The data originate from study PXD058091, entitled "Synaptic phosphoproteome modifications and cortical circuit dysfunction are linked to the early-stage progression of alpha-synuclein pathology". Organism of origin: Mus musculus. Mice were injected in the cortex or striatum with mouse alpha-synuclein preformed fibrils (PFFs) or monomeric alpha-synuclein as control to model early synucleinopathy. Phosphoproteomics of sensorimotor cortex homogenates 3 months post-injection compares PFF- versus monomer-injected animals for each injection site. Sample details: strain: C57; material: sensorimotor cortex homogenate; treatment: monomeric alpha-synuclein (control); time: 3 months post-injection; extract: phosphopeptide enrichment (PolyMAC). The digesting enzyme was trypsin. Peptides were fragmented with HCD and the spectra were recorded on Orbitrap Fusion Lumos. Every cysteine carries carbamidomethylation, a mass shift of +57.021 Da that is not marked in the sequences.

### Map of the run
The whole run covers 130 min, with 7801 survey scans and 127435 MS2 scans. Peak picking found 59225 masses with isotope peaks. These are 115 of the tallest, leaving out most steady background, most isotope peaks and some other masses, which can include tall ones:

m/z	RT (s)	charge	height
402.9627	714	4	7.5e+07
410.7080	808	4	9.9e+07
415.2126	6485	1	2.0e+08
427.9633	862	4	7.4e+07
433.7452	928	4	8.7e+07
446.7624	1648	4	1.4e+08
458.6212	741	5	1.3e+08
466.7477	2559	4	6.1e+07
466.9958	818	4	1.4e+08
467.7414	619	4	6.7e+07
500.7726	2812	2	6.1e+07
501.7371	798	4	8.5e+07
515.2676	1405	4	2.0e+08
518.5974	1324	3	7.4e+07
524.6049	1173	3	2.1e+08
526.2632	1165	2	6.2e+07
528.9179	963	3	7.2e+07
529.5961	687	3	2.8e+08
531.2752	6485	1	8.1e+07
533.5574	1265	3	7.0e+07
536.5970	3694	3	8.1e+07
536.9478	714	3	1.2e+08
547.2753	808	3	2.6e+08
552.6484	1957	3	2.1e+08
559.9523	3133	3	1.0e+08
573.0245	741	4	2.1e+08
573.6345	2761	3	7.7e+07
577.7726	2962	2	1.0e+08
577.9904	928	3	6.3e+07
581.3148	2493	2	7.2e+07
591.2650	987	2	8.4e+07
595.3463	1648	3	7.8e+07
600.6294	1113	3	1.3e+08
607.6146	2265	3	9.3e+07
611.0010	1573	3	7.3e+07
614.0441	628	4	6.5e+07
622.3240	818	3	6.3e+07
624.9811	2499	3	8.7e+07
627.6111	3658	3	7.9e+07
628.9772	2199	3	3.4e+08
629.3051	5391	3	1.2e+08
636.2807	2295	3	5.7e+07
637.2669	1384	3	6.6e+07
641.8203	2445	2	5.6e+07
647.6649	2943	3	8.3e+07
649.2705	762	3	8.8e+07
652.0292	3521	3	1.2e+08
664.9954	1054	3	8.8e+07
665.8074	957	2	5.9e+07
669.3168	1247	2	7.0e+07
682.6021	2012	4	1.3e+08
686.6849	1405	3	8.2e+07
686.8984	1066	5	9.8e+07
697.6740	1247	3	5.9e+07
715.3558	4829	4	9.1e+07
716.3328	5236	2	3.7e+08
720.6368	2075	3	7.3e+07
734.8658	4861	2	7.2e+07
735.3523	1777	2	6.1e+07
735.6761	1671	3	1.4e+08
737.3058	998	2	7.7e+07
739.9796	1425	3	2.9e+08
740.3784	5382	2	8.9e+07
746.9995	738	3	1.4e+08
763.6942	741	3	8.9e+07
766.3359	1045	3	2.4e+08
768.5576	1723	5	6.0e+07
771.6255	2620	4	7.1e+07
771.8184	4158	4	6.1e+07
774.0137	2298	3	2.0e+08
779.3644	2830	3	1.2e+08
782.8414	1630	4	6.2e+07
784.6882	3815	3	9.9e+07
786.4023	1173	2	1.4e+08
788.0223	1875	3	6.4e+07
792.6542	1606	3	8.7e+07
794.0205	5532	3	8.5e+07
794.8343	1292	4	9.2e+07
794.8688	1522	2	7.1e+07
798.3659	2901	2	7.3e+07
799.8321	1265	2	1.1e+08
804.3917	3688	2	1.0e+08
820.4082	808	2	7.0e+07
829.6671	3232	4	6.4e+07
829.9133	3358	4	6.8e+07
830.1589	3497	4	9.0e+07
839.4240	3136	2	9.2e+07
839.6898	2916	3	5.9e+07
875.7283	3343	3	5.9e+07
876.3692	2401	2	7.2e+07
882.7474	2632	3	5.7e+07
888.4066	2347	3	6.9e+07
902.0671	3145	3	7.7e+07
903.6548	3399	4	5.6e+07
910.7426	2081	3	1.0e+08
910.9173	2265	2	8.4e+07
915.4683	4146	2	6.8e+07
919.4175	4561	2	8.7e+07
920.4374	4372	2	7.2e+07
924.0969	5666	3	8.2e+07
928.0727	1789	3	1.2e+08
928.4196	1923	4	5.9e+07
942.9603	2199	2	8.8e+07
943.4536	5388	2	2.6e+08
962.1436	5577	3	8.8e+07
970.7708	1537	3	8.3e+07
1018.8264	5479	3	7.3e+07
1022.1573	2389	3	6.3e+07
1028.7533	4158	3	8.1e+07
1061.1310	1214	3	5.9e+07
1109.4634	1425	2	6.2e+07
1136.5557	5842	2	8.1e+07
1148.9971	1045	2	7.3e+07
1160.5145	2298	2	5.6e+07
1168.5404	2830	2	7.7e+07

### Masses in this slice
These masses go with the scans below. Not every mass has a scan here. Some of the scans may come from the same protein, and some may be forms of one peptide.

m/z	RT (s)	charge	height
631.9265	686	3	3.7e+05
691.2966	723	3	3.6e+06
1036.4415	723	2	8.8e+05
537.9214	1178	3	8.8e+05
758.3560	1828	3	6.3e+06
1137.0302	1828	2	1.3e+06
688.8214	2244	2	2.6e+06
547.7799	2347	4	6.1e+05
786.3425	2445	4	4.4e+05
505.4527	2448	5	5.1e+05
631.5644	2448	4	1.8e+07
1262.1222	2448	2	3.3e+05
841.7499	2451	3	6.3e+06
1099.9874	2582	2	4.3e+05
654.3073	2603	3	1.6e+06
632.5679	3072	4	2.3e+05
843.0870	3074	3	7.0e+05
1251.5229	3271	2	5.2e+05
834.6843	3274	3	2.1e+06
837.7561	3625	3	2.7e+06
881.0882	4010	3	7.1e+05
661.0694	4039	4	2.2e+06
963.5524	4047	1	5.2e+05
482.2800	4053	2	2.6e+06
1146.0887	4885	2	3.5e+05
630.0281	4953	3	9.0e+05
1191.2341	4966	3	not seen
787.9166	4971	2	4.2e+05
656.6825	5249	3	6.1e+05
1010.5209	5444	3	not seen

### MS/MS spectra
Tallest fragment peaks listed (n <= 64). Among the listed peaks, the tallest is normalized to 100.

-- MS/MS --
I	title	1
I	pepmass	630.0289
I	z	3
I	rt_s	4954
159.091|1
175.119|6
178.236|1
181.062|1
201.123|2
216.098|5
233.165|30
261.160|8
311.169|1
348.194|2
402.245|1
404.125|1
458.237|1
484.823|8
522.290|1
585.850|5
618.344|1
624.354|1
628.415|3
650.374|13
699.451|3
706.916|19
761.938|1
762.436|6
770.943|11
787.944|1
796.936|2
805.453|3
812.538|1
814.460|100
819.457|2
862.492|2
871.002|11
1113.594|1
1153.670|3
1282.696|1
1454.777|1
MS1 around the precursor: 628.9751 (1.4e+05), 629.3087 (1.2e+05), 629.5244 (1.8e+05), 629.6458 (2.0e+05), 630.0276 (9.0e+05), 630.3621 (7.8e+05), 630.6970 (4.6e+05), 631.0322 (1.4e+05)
Marked peaks: {"175.119": "y1", "402.245": "y3", "628.415": "y5", "699.451": "y6", "812.538": "y7", "484.823": "y8^2", "585.850": "y10^2", "650.374": "y11^2", "706.916": "y12^2", "770.943": "y13^2", "814.460": "y14^2", "871.002": "y15^2", "261.160": "b2", "348.194": "b3", "1153.670": "y10-NH3", "761.938": "y13-H2O^2", "762.436": "y13-NH3^2", "805.453": "y14-H2O^2", "862.492": "y15-NH3^2", "458.237": "b4-H2O", "233.165": "a2", "624.354": "precursor-NH3^3", "201.123": "int LS", "216.098": "int SQ"}
Best hit: FLSQIESDRLALLQVR, probability 0.99

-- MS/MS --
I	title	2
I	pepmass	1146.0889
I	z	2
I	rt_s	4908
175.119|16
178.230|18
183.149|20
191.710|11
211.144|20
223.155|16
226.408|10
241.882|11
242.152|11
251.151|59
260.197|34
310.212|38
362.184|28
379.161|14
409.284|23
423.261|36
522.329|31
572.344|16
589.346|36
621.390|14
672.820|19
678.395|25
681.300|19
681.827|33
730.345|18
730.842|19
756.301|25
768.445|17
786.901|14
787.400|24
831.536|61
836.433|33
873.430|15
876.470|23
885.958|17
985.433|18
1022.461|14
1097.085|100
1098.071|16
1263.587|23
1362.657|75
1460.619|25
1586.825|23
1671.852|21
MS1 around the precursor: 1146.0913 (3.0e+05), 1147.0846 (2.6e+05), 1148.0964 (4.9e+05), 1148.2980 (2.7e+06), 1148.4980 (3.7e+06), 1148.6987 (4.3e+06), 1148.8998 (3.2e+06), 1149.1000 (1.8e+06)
Marked peaks: {"260.197": "y2", "423.261": "y3", "522.329": "y4", "831.536": "y7", "251.151": "b2", "678.395": "b6", "1586.825": "y14-H3PO4", "362.184": "b3-H2O", "589.346": "b5-H2O", "1263.587": "b11-H3PO4", "1362.657": "b12-H3PO4", "681.827": "b12-H3PO4^2", "786.901": "b14-H3PO4^2", "1671.852": "b15-H3PO4", "836.433": "b15-H3PO4^2", "223.155": "a2", "183.149": "int PL-CO", "211.144": "int PL", "310.212": "int VPL", "409.284": "int VPLV", "572.344": "int PLVVY", "787.400": "b14-H3PO4^2+i"}
Best hit: HLEKVAS[+79.9663]EEEEVPLVVYLK, probability 0.99

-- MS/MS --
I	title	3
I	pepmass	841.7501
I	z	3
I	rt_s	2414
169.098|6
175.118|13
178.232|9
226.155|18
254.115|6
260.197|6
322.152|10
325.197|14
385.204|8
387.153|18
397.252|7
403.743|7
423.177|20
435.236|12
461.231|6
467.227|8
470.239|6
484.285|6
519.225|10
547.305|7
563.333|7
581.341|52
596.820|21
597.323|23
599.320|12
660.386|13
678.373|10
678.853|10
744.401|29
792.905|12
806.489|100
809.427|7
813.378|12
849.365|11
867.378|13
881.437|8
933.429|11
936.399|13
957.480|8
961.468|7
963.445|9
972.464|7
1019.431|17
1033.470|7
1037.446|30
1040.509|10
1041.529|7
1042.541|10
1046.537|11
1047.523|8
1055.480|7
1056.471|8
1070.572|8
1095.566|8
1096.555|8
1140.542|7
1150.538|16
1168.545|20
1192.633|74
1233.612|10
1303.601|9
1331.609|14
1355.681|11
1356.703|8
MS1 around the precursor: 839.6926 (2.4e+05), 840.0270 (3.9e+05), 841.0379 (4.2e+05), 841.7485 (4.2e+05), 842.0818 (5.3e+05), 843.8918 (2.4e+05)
Marked peaks: {"260.197": "y2", "397.252": "y3", "484.285": "y4", "581.341": "y5", "806.489": "y7", "403.743": "y7^2", "1095.566": "y10", "1192.633": "y11", "596.820": "y11^2", "1355.681": "y12", "423.177": "b3", "867.378": "b7", "1168.545": "b10", "1331.609": "b11", "563.333": "y5-H2O", "1042.541": "y19-NH3^2", "325.197": "b3-H3PO4", "849.365": "b7-H2O", "385.204": "b7-H3PO4^2", "936.399": "b8-H2O", "957.480": "b9-H3PO4", "1037.446": "b9-H2O", "519.225": "b9-H2O^2", "1070.572": "b10-H3PO4", "1150.538": "b10-H2O", "1233.612": "b11-H3PO4", "963.445": "b17-NH3^2", "1055.480": "b19-NH3^2", "1140.542": "a10", "1303.601": "a11", "226.155": "int PK", "322.152": "int PSH", "387.153": "int PSSD", "435.236": "int PSHL", "660.386": "int PKPSHL", "597.323": "y11^2+i"}
Best hit: VRS[+79.9663]PPSYSTLYPSSDPKPSHLK, probability 0.98

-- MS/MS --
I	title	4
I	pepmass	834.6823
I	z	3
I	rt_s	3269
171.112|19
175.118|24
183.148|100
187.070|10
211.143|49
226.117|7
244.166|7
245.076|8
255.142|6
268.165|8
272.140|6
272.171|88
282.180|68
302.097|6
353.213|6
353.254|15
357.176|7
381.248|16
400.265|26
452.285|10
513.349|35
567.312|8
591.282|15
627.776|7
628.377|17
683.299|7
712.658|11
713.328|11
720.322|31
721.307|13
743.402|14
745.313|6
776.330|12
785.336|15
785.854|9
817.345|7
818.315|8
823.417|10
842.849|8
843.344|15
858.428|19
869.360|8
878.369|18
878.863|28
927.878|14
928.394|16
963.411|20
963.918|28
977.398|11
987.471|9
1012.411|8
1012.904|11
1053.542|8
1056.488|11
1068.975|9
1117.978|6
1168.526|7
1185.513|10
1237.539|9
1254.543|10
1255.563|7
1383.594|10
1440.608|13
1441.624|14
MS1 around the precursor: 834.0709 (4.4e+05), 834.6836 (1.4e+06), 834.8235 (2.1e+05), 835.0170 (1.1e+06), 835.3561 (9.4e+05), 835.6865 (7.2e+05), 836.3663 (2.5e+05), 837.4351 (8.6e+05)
Marked peaks: {"175.118": "y1", "272.171": "y2", "400.265": "y3", "513.349": "y4", "628.377": "y5", "743.402": "y6", "858.428": "y7", "987.471": "y8", "171.112": "b2", "268.165": "b3", "381.248": "b4", "452.285": "b5", "255.142": "y2-NH3", "1056.488": "y9-H3PO4", "1012.411": "y18-H3PO4^2", "353.254": "a4", "282.180": "int PIA", "302.097": "int DEG", "357.176": "int AVAD", "567.312": "int PIAVAD", "1012.904": "y18-H3PO4^2+i"}
Best hit: AVPIAVADEGES[+79.9663]ES[+79.9663]EDDDLKPR, probability 0.99

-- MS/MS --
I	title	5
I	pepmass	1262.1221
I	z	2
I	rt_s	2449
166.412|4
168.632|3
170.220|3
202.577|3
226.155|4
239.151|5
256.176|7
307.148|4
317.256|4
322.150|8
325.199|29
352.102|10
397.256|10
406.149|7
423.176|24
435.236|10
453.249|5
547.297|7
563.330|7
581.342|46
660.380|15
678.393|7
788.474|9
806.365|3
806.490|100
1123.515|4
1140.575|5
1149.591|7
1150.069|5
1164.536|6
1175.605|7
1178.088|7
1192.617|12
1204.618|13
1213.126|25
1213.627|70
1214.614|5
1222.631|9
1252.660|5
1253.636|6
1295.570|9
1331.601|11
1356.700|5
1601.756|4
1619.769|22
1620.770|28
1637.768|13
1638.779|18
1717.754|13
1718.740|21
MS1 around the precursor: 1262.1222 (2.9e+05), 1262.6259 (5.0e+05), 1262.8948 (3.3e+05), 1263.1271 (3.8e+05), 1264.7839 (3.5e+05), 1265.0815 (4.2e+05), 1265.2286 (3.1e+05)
The same neutral mass as scan 3, at another charge. Recurring here: that scan's b3, b11, y3, y5 and y7.
Marked peaks: {"397.256": "y3", "581.342": "y5", "806.490": "y7", "256.176": "b2", "423.176": "b3", "1331.601": "b11", "1717.754": "b15", "563.330": "y5-H2O", "788.474": "y7-H2O", "1175.605": "y11-NH3", "239.151": "b2-NH3", "325.199": "b3-H3PO4", "406.149": "b3-NH3", "1619.769": "b15-H3PO4", "1123.515": "b20-H2O^2", "1213.126": "precursor-H3PO4^2", "226.155": "int PK", "322.150": "int PSH", "435.236": "int PSHL", "547.297": "int PKPSH", "660.380": "int PKPSHL", "1213.627": "precursor-H3PO4^2+i", "1620.770": "b15-H3PO4+i"}
Best hit: VRS[+79.9663]PPSYSTLYPSSDPKPSHLK, probability 0.90

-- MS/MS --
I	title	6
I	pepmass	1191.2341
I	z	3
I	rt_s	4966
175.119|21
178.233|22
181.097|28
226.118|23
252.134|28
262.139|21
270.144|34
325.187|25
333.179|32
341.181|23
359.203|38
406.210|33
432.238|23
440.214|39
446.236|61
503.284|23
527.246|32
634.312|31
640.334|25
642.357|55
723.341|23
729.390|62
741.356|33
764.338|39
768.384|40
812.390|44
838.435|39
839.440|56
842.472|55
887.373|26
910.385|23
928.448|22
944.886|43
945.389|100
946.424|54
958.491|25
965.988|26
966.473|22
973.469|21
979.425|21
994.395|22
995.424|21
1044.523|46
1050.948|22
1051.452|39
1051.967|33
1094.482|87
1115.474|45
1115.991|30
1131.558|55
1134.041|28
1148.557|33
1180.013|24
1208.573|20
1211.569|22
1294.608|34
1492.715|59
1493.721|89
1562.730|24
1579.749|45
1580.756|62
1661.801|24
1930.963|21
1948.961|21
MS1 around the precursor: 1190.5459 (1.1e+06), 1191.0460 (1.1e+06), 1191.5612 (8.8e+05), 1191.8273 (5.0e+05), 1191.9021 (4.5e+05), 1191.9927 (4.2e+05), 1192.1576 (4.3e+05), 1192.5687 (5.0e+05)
Marked peaks: {"175.119": "y1", "359.203": "y3", "446.236": "y4", "642.357": "y6", "729.390": "y7", "842.472": "y8", "1044.523": "y10", "1131.558": "y11", "1294.608": "y12", "1492.715": "y14", "1579.749": "y15", "1562.730": "y15-NH3", "1661.801": "y16-NH3", "1930.963": "y19-NH3", "965.988": "y19-NH3^2", "252.134": "int TAP-H2O", "270.144": "int TAP", "325.187": "int PVQ", "440.214": "int PVQD", "527.246": "int PVQDS", "1493.721": "y14+i", "1580.756": "y15+i"}
Best hit: SS[+79.9663]PGLYTAPVQDSLQPTAVSPTYSSDISPVSPSR, probability 0.40; SSPGLYT[+79.9663]APVQDSLQPTAVSPTYSSDISPVSPSR, probability 0.25; S[+79.9663]SPGLYTAPVQDSLQPTAVSPTYSSDISPVSPSR, probability 0.15; SSPGLY[+79.9663]TAPVQDSLQPTAVSPTYSSDISPVSPSR, probability 0.05; none of these, probability 0.15

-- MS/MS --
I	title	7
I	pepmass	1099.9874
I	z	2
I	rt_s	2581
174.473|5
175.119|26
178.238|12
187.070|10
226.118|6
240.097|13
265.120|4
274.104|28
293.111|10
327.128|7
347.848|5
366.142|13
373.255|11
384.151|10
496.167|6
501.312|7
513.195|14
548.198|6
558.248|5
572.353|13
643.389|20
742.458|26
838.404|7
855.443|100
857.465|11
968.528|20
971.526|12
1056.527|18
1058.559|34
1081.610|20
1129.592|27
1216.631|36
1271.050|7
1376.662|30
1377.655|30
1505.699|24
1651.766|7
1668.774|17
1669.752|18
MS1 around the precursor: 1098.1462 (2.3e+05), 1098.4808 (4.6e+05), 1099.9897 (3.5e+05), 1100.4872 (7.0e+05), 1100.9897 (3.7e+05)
Marked peaks: {"175.119": "y1", "373.255": "y3", "501.312": "y4", "572.353": "y5", "643.389": "y6", "742.458": "y7", "971.526": "y9", "1058.559": "y10", "1129.592": "y11", "1216.631": "y12", "1376.662": "y13", "1505.699": "y14", "1668.774": "y15", "240.097": "b2-H2O", "327.128": "b3-H2O", "384.151": "b4-H2O", "513.195": "b5-H2O", "187.070": "int GE", "265.120": "int EY-CO", "274.104": "int SGE", "293.111": "int EY", "1377.655": "y13+i"}
Best hit: EQSGEYECSASNDVAAQVVR, probability 0.75; none of these, probability 0.25

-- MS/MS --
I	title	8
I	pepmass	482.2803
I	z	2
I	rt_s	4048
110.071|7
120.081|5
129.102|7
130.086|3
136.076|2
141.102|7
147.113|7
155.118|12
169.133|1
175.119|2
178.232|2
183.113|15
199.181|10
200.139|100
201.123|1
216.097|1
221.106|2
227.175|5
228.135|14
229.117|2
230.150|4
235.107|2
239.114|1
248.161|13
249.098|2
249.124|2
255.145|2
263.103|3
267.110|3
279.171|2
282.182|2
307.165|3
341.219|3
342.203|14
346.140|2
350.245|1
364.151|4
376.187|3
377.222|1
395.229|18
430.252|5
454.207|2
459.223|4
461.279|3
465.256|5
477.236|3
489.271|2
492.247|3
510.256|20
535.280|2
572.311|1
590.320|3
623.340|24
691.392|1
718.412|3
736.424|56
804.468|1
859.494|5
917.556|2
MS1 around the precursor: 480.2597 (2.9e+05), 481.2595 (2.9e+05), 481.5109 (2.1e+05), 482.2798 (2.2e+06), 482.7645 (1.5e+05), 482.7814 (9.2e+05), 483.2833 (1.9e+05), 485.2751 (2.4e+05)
Marked peaks: {"147.113": "y1", "248.161": "y2", "395.229": "y3", "510.256": "y4", "623.340": "y5", "736.424": "y6", "228.135": "b2", "341.219": "b3", "129.102": "y1-H2O", "130.086": "y1-NH3", "230.150": "y2-H2O", "377.222": "y3-H2O", "492.247": "y4-H2O", "718.412": "y6-H2O", "200.139": "a2", "199.181": "int IL-CO", "201.123": "int ID-CO", "227.175": "int IL", "229.117": "int ID", "235.107": "int DF-CO", "249.124": "int FT", "263.103": "int DF", "342.203": "int LID", "346.140": "int DFT-H2O", "364.151": "int DFT", "376.187": "int IDF", "477.236": "int IDFT", "489.271": "int LIDF", "120.081": "F immonium"}
Best hit: NILIDFTK, probability 0.99

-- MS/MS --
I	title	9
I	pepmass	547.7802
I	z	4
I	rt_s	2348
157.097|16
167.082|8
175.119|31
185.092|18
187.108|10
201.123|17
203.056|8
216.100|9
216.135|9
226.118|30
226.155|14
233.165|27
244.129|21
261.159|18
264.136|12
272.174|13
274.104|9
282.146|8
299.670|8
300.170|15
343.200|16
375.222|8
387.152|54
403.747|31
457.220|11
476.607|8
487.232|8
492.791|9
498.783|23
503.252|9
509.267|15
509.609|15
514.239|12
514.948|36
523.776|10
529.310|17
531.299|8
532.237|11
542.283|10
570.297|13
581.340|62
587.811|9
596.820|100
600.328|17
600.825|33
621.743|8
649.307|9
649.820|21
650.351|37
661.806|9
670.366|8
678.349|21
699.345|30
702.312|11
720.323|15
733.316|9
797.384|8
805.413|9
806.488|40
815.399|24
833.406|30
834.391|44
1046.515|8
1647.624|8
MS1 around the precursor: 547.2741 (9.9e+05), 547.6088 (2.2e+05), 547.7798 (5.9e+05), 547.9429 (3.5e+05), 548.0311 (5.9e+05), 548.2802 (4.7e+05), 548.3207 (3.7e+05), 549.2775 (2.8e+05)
Relative to scan 3, the neutral mass is about 335.14 Da lighter. Recurring here: that scan's y5, y7, y7^2 and y11^2. Moved by the same mass: that scan's b7 to 532.237 (b5 here), b10 to 833.406 (b8 here).
Marked peaks: {"581.340": "y5", "806.488": "y7", "403.747": "y7^2", "596.820": "y11^2", "678.349": "y12^2", "185.092": "b2", "282.146": "b3", "532.237": "b5", "720.323": "b7", "833.406": "b8", "587.811": "y11-H2O^2", "167.082": "b2-H2O", "264.136": "b3-H2O", "702.312": "b7-H2O", "815.399": "b8-H2O", "157.097": "a2", "805.413": "a8", "387.152": "int PSSD"}
Best hit: SPPSYSTLYPSSDPKPSHLK, probability 0.90

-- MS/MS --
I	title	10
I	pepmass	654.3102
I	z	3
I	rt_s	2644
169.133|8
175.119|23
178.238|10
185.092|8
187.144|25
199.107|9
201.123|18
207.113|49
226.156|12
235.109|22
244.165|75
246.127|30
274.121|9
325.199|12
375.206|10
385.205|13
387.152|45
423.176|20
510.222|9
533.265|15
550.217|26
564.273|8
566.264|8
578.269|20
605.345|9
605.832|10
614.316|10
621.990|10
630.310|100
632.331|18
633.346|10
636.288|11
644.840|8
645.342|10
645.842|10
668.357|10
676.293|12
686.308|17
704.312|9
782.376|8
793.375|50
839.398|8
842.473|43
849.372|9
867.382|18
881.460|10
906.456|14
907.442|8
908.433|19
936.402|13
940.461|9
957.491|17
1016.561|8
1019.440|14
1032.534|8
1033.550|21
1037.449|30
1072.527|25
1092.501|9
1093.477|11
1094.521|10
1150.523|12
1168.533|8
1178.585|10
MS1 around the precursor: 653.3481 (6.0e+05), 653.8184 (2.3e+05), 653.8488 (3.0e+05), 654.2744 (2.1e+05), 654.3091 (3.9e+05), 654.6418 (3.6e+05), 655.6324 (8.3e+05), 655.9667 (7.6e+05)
Compared with scan 3, this peptide measures about 562.32 Da lighter. Recurring here: that scan's b3, b7 and b10. Shifted by that mass: that scan's y7 to 244.165 (y2 here), y11 to 630.310 (y6 here), y12 to 793.375 (y7 here).
Marked peaks: {"244.165": "y2", "533.265": "y5", "630.310": "y6", "793.375": "y7", "906.456": "y8", "423.176": "b3", "704.312": "b6", "867.382": "b7", "1168.533": "b10", "226.156": "y2-H2O", "325.199": "b3-H3PO4", "686.308": "b6-H2O", "849.372": "b7-H2O", "385.205": "b7-H3PO4^2", "936.402": "b8-H2O", "957.491": "b9-H3PO4", "1037.449": "b9-H2O", "1150.523": "b10-H2O", "387.152": "int PSSD"}
Best hit: VRS[+79.9663]PPSYSTLYPSSDPK, probability 0.98

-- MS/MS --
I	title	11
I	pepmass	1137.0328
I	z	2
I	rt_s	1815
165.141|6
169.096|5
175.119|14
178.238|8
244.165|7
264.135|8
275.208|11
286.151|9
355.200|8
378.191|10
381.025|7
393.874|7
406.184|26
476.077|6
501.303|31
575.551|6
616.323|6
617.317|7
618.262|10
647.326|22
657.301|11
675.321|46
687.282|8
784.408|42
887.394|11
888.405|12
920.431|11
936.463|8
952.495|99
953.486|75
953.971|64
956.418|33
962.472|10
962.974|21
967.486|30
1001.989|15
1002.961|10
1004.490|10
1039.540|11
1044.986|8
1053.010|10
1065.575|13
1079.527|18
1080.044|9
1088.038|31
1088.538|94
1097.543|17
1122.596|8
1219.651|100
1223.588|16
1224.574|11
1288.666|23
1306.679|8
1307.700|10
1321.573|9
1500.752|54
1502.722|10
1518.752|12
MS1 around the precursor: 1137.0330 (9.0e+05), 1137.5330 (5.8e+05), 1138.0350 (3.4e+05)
Marked peaks: {"175.119": "y1", "616.323": "y5", "784.408": "y7", "952.495": "y9", "1065.575": "y10", "1122.596": "y11", "1219.651": "y12", "169.096": "b2", "675.321": "b8", "887.394": "b10", "1321.573": "b14", "286.151": "y2-NH3", "1288.666": "y13-H3PO4", "1500.752": "y15-H3PO4", "888.405": "y17-NH3^2", "953.486": "y20-H3PO4^2", "657.301": "b8-H2O", "956.418": "b11-H3PO4", "1223.588": "b14-H3PO4", "647.326": "a8", "1088.038": "precursor-H3PO4^2", "406.184": "int PGGGH"}
Best hit: APTPGGGHPDS[+79.9663]PGLPAPAGQQQR, probability 0.99

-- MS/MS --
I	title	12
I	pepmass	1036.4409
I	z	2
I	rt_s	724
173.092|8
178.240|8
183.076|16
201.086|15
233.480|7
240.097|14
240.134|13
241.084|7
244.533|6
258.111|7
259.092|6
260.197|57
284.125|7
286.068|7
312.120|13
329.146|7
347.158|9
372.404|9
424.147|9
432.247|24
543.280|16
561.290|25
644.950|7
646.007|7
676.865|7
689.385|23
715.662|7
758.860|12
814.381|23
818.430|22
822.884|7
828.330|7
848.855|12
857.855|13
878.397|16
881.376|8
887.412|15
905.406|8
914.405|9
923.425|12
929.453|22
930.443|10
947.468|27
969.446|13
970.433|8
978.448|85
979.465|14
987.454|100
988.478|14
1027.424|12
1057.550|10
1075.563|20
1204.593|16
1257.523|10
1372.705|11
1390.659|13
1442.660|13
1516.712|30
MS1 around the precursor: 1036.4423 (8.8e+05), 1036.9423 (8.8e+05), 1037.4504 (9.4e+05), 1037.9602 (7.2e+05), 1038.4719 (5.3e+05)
Marked peaks: {"260.197": "y2", "432.247": "y4", "561.290": "y5", "689.385": "y6", "818.430": "y7", "947.468": "y8", "1075.563": "y9", "1204.593": "y10", "1390.659": "y12", "201.086": "b2", "543.280": "y5-H2O", "929.453": "y8-H2O", "930.443": "y8-NH3", "1057.550": "y9-H2O", "1516.712": "y14-H3PO4", "758.860": "y14-H3PO4^2", "822.884": "y15-H3PO4^2", "887.412": "y16-H3PO4^2", "183.076": "b2-H2O", "312.120": "b3-H2O", "857.855": "b16-H3PO4^2", "914.405": "b17-H3PO4^2", "173.092": "a2", "987.454": "precursor-H3PO4^2", "1027.424": "precursor-H2O^2", "240.097": "int EQ-H2O", "241.084": "int EE-H2O", "258.111": "int EQ", "259.092": "int EE", "329.146": "int AEQ"}
Best hit: EAEQGS[+79.9663]GEEKEEKEGDLK, probability 0.99

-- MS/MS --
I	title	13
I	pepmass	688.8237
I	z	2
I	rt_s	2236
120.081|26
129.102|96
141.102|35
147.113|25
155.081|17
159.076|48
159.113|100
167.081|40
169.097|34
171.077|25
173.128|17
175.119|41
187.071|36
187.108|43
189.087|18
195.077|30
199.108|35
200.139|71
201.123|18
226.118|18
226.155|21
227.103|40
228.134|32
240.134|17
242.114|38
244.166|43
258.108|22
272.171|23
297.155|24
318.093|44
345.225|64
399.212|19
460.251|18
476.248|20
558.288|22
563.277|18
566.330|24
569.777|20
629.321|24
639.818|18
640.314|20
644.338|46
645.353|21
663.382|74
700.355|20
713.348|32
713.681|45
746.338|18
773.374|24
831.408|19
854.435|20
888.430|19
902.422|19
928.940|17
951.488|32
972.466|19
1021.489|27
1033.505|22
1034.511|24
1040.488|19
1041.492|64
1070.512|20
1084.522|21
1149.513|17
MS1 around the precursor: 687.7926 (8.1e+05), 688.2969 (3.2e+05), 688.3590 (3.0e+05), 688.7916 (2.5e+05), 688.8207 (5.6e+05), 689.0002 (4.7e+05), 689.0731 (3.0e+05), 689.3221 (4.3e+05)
Marked peaks: {"147.113": "y1", "566.330": "y6", "663.382": "y7", "228.134": "b2", "129.102": "y1-H2O", "201.123": "y2-NH3", "297.155": "b3-H3PO4", "200.139": "a2"}
Best hit: NLS[+79.9663]MTSPPPGPAK, probability 0.40; NLSMTS[+79.9663]PPPGPAK, probability 0.35; NLSMT[+79.9663]SPPPGPAK, probability 0.15

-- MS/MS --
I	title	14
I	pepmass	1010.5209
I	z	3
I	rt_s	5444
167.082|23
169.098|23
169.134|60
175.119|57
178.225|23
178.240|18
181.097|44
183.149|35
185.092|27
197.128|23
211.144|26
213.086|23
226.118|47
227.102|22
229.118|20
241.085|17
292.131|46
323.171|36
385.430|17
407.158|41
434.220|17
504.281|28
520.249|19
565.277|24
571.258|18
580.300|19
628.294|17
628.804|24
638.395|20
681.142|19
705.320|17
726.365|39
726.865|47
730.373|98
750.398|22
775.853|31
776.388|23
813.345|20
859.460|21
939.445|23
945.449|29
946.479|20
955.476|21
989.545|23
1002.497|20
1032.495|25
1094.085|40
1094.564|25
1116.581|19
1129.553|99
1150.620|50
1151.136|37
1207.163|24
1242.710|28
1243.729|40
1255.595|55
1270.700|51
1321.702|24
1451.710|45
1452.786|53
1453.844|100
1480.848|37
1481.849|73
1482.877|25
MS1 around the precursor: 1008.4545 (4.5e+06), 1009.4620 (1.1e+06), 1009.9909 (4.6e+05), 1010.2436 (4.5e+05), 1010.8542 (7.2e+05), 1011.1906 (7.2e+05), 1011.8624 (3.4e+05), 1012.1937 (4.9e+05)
Marked peaks: {"175.119": "y1", "504.281": "y4", "730.373": "y6", "945.449": "y8", "1032.495": "y9", "1129.553": "y10", "565.277": "y10^2", "292.131": "b2", "407.158": "b3", "520.249": "b4", "989.545": "b8", "1270.700": "b11", "1480.848": "b13", "1255.595": "y12-H3PO4", "628.294": "y12-H3PO4^2", "1451.710": "y14-H3PO4", "726.365": "y14-H3PO4^2", "726.865": "y14-H3PO4^2+i"}
Best hit: YQDLLISRPALPLPVGS[+79.9663]PSSQPESLER, probability 0.99

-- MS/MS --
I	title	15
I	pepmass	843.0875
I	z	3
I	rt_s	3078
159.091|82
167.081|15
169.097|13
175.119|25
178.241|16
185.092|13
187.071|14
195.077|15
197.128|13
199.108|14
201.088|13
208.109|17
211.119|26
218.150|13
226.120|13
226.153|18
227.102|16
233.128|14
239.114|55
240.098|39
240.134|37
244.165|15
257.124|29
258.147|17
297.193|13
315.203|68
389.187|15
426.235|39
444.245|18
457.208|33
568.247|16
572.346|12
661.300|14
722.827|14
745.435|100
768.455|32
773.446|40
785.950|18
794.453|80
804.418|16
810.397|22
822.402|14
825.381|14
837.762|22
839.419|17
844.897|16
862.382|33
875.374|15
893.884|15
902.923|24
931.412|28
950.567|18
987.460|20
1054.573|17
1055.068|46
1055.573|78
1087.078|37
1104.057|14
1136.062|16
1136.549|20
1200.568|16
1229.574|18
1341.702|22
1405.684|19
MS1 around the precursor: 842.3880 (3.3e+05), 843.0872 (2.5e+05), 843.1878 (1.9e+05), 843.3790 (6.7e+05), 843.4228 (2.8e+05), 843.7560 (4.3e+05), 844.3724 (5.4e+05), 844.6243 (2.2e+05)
Marked peaks: {"218.150": "y2", "315.203": "y3", "444.245": "y4", "572.346": "y5", "768.455": "y7", "1136.062": "y19^2", "257.124": "b2", "297.193": "y3-H2O", "426.235": "y4-H2O", "950.567": "y9-H3PO4", "1087.078": "y19-H3PO4^2", "239.114": "b2-H2O", "240.098": "b2-NH3", "931.412": "b7-NH3"}
Best hit: QQPYQM[+15.9949]RPSLYALS[+79.9663]PVKEPAK, probability 0.90

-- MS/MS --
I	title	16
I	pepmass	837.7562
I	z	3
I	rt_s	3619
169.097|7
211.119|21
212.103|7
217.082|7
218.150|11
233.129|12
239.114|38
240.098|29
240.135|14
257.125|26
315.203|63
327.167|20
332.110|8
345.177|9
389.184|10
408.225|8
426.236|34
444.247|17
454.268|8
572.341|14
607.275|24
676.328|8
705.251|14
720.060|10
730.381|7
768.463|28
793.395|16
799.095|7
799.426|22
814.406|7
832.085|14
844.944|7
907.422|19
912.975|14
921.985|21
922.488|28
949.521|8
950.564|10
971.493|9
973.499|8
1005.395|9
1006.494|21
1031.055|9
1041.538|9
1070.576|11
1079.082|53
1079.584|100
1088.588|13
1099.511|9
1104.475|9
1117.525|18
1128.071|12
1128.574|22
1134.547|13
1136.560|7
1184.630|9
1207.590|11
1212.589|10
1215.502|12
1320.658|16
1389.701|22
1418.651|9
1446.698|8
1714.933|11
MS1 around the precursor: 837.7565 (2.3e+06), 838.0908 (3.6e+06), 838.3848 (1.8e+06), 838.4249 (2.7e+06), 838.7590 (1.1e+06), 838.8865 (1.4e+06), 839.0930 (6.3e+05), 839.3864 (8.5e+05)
Compared with scan 15, the neutral mass is about 15.99 Da lighter. The peaks in common include that scan's b2, y2, y3, y4, y5 and y7. Moved by the same mass, divided by the ion's charge: scan 15's y19^2 to 1128.071.
Marked peaks: {"218.150": "y2", "315.203": "y3", "444.247": "y4", "572.341": "y5", "768.463": "y7", "1128.071": "y19^2", "257.125": "b2", "426.236": "y4-H2O", "950.564": "y9-H3PO4", "1079.082": "y19-H3PO4^2", "239.114": "b2-H2O", "240.098": "b2-NH3", "1212.589": "b10-NH3", "1446.698": "b12-NH3", "832.085": "precursor-NH3^3", "389.184": "int QPY", "454.268": "int PVKE", "676.328": "int PYQMR", "1079.584": "y19-H3PO4^2+i", "1128.574": "y19^2+i"}
Best hit: QQPYQMRPSLYALS[+79.9663]PVKEPAK, probability 0.90

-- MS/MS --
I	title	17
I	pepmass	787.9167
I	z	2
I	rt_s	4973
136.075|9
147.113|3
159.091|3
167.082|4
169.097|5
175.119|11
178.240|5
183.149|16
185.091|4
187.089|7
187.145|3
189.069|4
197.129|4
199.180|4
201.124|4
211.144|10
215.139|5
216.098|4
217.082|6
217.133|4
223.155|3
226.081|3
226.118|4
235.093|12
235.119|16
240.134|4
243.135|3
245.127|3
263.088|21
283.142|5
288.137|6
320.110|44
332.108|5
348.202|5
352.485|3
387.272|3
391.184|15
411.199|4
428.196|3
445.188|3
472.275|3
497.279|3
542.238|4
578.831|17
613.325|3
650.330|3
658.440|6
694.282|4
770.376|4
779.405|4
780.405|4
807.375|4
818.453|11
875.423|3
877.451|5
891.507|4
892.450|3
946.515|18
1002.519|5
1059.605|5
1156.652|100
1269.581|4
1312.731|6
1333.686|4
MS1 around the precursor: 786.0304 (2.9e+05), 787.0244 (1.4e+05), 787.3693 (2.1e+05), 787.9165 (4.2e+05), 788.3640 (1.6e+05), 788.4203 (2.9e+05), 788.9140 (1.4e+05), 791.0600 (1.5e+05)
Marked peaks: {"175.119": "y1", "387.272": "y3", "818.453": "y7", "946.515": "y8", "1059.605": "y9", "1156.652": "y10", "578.831": "y10^2", "1312.731": "y12", "263.088": "b2", "320.110": "b3", "235.093": "a2", "779.405": "precursor-NH3^2", "183.149": "int PL-CO", "189.069": "int MG", "197.129": "int VP", "211.144": "int PL", "288.137": "int MGV"}
Best hit: MMGVPLQCSALLVR, probability 0.99

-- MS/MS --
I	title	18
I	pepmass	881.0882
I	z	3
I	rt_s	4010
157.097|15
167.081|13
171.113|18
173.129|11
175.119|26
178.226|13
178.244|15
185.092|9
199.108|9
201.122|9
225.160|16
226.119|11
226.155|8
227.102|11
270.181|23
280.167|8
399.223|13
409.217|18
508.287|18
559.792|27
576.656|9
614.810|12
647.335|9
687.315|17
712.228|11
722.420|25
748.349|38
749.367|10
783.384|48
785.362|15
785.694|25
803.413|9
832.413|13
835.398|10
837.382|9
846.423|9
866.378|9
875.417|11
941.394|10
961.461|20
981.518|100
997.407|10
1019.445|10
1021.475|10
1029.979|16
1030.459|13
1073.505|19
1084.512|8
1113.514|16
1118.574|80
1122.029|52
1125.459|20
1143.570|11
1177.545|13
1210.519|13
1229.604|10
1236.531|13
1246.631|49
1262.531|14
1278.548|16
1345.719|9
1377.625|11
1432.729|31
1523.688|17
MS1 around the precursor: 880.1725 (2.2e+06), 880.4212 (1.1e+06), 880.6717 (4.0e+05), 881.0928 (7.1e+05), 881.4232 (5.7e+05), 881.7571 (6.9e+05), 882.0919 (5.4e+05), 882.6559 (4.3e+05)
Marked peaks: {"175.119": "y1", "409.217": "y3", "508.287": "y4", "722.420": "y6", "981.518": "y8", "1118.574": "y9", "559.792": "y9^2", "1246.631": "y10", "1345.719": "y11", "1432.729": "y12", "846.423": "y14^2", "961.461": "y16^2", "1029.979": "y17^2", "1073.505": "y18^2", "1122.029": "y19^2", "171.113": "b2", "270.181": "b3", "399.223": "b4", "835.398": "b8", "1523.688": "b14", "1229.604": "y10-NH3", "614.810": "y10-H2O^2", "1021.475": "y17-NH3^2", "1113.514": "y19-NH3^2", "1177.545": "y20-H2O^2", "1278.548": "b12-H2O", "1377.625": "b13-H2O", "875.417": "precursor-NH3^3", "157.097": "int GV", "167.081": "int PS-H2O", "185.092": "int PS", "199.108": "int EP-CO", "227.102": "int EP"}
Best hit: LGVEPSHDDCVSVQHVCTIVSFR, probability 0.99

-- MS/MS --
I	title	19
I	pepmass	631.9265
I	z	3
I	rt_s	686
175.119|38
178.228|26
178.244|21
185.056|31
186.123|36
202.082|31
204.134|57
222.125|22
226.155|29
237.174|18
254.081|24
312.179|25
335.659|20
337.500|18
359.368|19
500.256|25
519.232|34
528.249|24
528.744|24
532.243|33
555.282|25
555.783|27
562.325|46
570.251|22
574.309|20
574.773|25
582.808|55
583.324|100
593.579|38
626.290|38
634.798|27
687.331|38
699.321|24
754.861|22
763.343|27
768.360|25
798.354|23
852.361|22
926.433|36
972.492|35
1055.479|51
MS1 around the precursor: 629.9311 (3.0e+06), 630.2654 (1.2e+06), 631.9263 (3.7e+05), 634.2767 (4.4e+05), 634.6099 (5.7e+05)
Marked peaks: {"204.134": "y2", "768.360": "y7", "926.433": "y9", "1055.479": "y10", "528.249": "y10^2", "634.798": "y12^2", "699.321": "y13^2", "763.343": "y14^2", "202.082": "b2", "186.123": "y2-H2O", "519.232": "y10-H2O^2", "626.290": "y12-NH3^2", "185.056": "b2-NH3"}
Best hit: SNS[+79.9663]QENVEASHPSQDGK, probability 0.90; S[+79.9663]NSQENVEASHPSQDGK, probability 0.05

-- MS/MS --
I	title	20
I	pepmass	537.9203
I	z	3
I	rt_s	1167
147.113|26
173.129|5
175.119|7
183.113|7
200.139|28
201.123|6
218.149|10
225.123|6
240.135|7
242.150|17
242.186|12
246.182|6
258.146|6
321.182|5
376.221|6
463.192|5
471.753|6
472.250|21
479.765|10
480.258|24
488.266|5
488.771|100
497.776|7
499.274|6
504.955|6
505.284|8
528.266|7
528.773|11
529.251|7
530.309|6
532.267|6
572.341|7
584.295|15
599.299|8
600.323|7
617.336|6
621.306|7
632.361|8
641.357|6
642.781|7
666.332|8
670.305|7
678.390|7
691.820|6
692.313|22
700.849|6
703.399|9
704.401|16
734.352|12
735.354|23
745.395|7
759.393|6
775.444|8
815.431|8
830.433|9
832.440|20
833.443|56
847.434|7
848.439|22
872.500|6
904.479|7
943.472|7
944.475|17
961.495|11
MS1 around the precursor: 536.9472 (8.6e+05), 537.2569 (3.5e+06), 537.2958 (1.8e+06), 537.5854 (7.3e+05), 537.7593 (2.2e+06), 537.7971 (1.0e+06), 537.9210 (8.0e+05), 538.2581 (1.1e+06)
Marked peaks: {"147.113": "y1", "678.390": "y6", "775.444": "y7", "872.500": "y8", "201.123": "b2", "242.186": "y2-H2O", "528.773": "y10-H3PO4^2", "700.849": "y13-H3PO4^2", "183.113": "b2-H2O", "173.129": "a2"}
Best hit: LSEQDS[+79.9663]PPPSHPLK, probability 0.80; LS[+79.9663]EQDSPPPSHPLK, probability 0.05

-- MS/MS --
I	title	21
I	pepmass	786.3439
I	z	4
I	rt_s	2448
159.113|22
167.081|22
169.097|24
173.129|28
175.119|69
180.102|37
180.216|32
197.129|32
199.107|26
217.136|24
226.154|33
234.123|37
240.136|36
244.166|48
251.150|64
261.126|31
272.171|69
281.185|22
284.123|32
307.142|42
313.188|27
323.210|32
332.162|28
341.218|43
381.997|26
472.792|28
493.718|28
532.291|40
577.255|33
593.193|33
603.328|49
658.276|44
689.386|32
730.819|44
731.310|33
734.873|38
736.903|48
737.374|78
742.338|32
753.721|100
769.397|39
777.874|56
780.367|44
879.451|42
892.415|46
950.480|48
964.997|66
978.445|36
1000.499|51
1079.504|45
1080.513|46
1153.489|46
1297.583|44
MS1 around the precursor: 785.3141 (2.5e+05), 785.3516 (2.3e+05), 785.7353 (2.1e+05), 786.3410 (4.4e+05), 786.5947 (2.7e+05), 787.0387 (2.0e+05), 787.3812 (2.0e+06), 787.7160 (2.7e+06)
Marked peaks: {"175.119": "y1", "272.171": "y2", "532.291": "y4", "603.328": "y5", "879.451": "y7", "950.480": "y8", "1079.504": "y9", "251.150": "b2", "1153.489": "b9", "577.255": "b9^2", "332.162": "int APY", "1080.513": "y9+i"}
Best hit: LHHYDERSDGESDS[+79.9663]PEKEAEFAPYPR picked at isotope +1, probability 0.65; LHHYDERSDGES[+79.9663]DSPEKEAEFAPYPR picked at isotope +1, probability 0.25

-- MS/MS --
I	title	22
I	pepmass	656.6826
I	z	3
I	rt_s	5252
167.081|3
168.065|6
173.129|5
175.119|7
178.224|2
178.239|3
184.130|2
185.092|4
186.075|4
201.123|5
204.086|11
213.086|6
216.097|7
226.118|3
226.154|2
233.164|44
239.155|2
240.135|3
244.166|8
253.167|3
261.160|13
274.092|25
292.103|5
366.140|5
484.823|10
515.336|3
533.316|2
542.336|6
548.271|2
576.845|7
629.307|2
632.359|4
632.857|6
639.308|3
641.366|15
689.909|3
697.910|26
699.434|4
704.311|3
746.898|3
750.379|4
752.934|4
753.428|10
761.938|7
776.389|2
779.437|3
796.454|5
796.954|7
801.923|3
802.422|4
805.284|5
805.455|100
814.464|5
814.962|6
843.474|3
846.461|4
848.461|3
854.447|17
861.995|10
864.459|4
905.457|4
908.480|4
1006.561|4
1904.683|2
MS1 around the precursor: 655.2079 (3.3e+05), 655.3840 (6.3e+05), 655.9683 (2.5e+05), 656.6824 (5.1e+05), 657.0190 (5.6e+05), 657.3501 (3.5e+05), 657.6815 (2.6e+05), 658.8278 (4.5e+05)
Compared with scan 1, the neutral mass is about 79.96 Da heavier. Recurring here: scan 1's b2, y1 and y8^2. Moved by the same mass, divided by the ion's charge: scan 1's y12^2 to 746.898, y14^2 to 854.447.
Marked peaks: {"175.119": "y1", "515.336": "y4", "484.823": "y8^2", "542.336": "y9^2", "746.898": "y12^2", "854.447": "y14^2", "261.160": "b2", "576.845": "y10-H3PO4^2", "641.366": "y11-H3PO4^2", "697.910": "y12-H3PO4^2", "761.938": "y13-H3PO4^2", "801.923": "y13-H2O^2", "802.422": "y13-NH3^2", "805.455": "y14-H3PO4^2", "861.995": "y15-H3PO4^2", "233.164": "a2", "173.129": "int LS-CO", "201.123": "int LS", "216.097": "int SQ"}
Best hit: FLSQIES[+79.9663]DRLALLQVR, probability 0.99

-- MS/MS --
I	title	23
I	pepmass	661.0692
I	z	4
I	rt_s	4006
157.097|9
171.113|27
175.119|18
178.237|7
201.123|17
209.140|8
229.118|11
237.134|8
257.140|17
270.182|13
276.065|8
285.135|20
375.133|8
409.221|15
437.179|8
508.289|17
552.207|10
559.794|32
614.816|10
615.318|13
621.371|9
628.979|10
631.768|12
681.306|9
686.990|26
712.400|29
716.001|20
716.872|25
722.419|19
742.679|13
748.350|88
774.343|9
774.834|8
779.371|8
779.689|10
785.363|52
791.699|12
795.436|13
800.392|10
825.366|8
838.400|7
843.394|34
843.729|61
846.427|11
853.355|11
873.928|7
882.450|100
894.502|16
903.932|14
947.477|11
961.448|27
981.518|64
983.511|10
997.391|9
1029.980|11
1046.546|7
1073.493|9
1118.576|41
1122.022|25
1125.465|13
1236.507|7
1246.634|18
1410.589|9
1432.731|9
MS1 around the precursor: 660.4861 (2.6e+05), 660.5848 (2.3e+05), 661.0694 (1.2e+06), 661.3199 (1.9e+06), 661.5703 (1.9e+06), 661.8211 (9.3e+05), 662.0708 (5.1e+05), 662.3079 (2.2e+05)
Same neutral mass as scan 18, in a different charge state and at about the same time. The peaks in common include that scan's y9^2, y10, y12, y14^2, y16^2, y17^2, y18^2 and y19^2.
Marked peaks: {"175.119": "y1", "409.221": "y3", "508.289": "y4", "621.371": "y5", "722.419": "y6", "882.450": "y7", "981.518": "y8", "1118.576": "y9", "559.794": "y9^2", "1246.634": "y10", "1432.731": "y12", "716.872": "y12^2", "846.427": "y14^2", "903.932": "y15^2", "961.448": "y16^2", "1029.980": "y17^2", "686.990": "y17^3", "1073.493": "y18^2", "716.001": "y18^3", "1122.022": "y19^2", "748.350": "y19^3", "843.394": "y22^3", "171.113": "b2", "270.182": "b3", "614.816": "y10-H2O^2", "157.097": "int GV", "201.123": "int VE-CO", "209.140": "int HV-CO", "229.118": "int VE", "237.134": "int HV", "276.065": "int DC", "375.133": "int DCV", "437.179": "int PSHD", "552.207": "int PSHDD", "615.318": "y10-H2O^2+i", "843.729": "y22^3+i"}
Best hit: LGVEPSHDDCVSVQHVCTIVSFR, probability 0.99

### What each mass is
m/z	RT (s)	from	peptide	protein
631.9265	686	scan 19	SNS[+79.9663]QENVEASHPSQDGK (site uncertain)	Apba1
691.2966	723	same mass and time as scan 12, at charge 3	EAEQGS[+79.9663]GEEKEEKEGDLK	Abcf1
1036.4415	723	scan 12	EAEQGS[+79.9663]GEEKEEKEGDLK	Abcf1
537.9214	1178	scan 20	LSEQDS[+79.9663]PPPSHPLK (site uncertain)	Usp20
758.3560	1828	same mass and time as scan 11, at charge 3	APTPGGGHPDS[+79.9663]PGLPAPAGQQQR	Apba1
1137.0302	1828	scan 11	APTPGGGHPDS[+79.9663]PGLPAPAGQQQR	Apba1
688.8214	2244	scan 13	NLS[+79.9663]MTSPPPGPAK (site uncertain)	Ahi1
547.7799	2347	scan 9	SPPSYSTLYPSSDPKPSHLK	Synpo
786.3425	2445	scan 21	LHHYDERSDGESDS[+79.9663]PEKEAEFAPYPR picked at isotope +1 (site uncertain)	Apba1
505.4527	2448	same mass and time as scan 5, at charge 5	VRS[+79.9663]PPSYSTLYPSSDPKPSHLK	Synpo
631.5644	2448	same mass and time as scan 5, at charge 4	VRS[+79.9663]PPSYSTLYPSSDPKPSHLK	Synpo
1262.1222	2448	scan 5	VRS[+79.9663]PPSYSTLYPSSDPKPSHLK	Synpo
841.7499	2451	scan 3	VRS[+79.9663]PPSYSTLYPSSDPKPSHLK	Synpo
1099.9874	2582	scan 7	EQSGEYECSASNDVAAQVVR (uncertain)	-
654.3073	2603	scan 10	VRS[+79.9663]PPSYSTLYPSSDPK	Synpo
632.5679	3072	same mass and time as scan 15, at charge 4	QQPYQM[+15.9949]RPSLYALS[+79.9663]PVKEPAK	Synpo
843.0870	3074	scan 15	QQPYQM[+15.9949]RPSLYALS[+79.9663]PVKEPAK	Synpo
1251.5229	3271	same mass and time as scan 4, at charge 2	AVPIAVADEGES[+79.9663]ES[+79.9663]EDDDLKPR	Usp20
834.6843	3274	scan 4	AVPIAVADEGES[+79.9663]ES[+79.9663]EDDDLKPR	Usp20
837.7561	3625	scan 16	QQPYQMRPSLYALS[+79.9663]PVKEPAK	Synpo
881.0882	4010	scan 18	LGVEPSHDDCVSVQHVCTIVSFR	Hk1
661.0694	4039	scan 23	LGVEPSHDDCVSVQHVCTIVSFR	Hk1
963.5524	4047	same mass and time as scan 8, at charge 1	NILIDFTK	Hk1 (or a close relative)
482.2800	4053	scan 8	NILIDFTK	Hk1 (or a close relative)
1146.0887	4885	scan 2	HLEKVAS[+79.9663]EEEEVPLVVYLK	Synpo
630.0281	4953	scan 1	FLSQIESDRLALLQVR	Hk1 (or a close relative)
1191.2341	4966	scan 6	SS[+79.9663]PGLYTAPVQDSLQPTAVSPTYSSDISPVSPSR (site uncertain)	Synpo
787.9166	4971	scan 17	MMGVPLQCSALLVR	Gad2
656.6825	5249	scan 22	FLSQIES[+79.9663]DRLALLQVR	Hk1 (or a close relative)
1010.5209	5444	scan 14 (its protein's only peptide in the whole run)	YQDLLISRPALPLPVGS[+79.9663]PSSQPESLER	Dph2 (rests on one peptide)

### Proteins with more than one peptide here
- Scans 1, 8, 18, 22 and 23: 3 peptides of Hexokinase-1 (Hk1, P17710). These scans cover residues 415-437, 812-819 and 842-857 of its 974 residues. 2 of the peptides could also come from a close relative.
- Scans 2, 3, 5, 6, 9, 10, 15 and 16: 6 peptides of Synaptopodin (Synpo, Q8CC35). These scans cover residues 252-270, 565-586, 792-812 and 863-896 of its 929 residues.
- Scans 4 and 20: 2 peptides of Ubiquitin carboxyl-terminal hydrolase 20 (Usp20, Q8C6M1). These scans cover residues 107-142 of its 916 residues.
- Scans 11, 19 and 21: 3 peptides of Amyloid-beta A4 precursor protein-binding family A member 1 (Apba1, B2RUJ5). These scans cover residues 239-264, 307-329 and 571-587 of its 842 residues.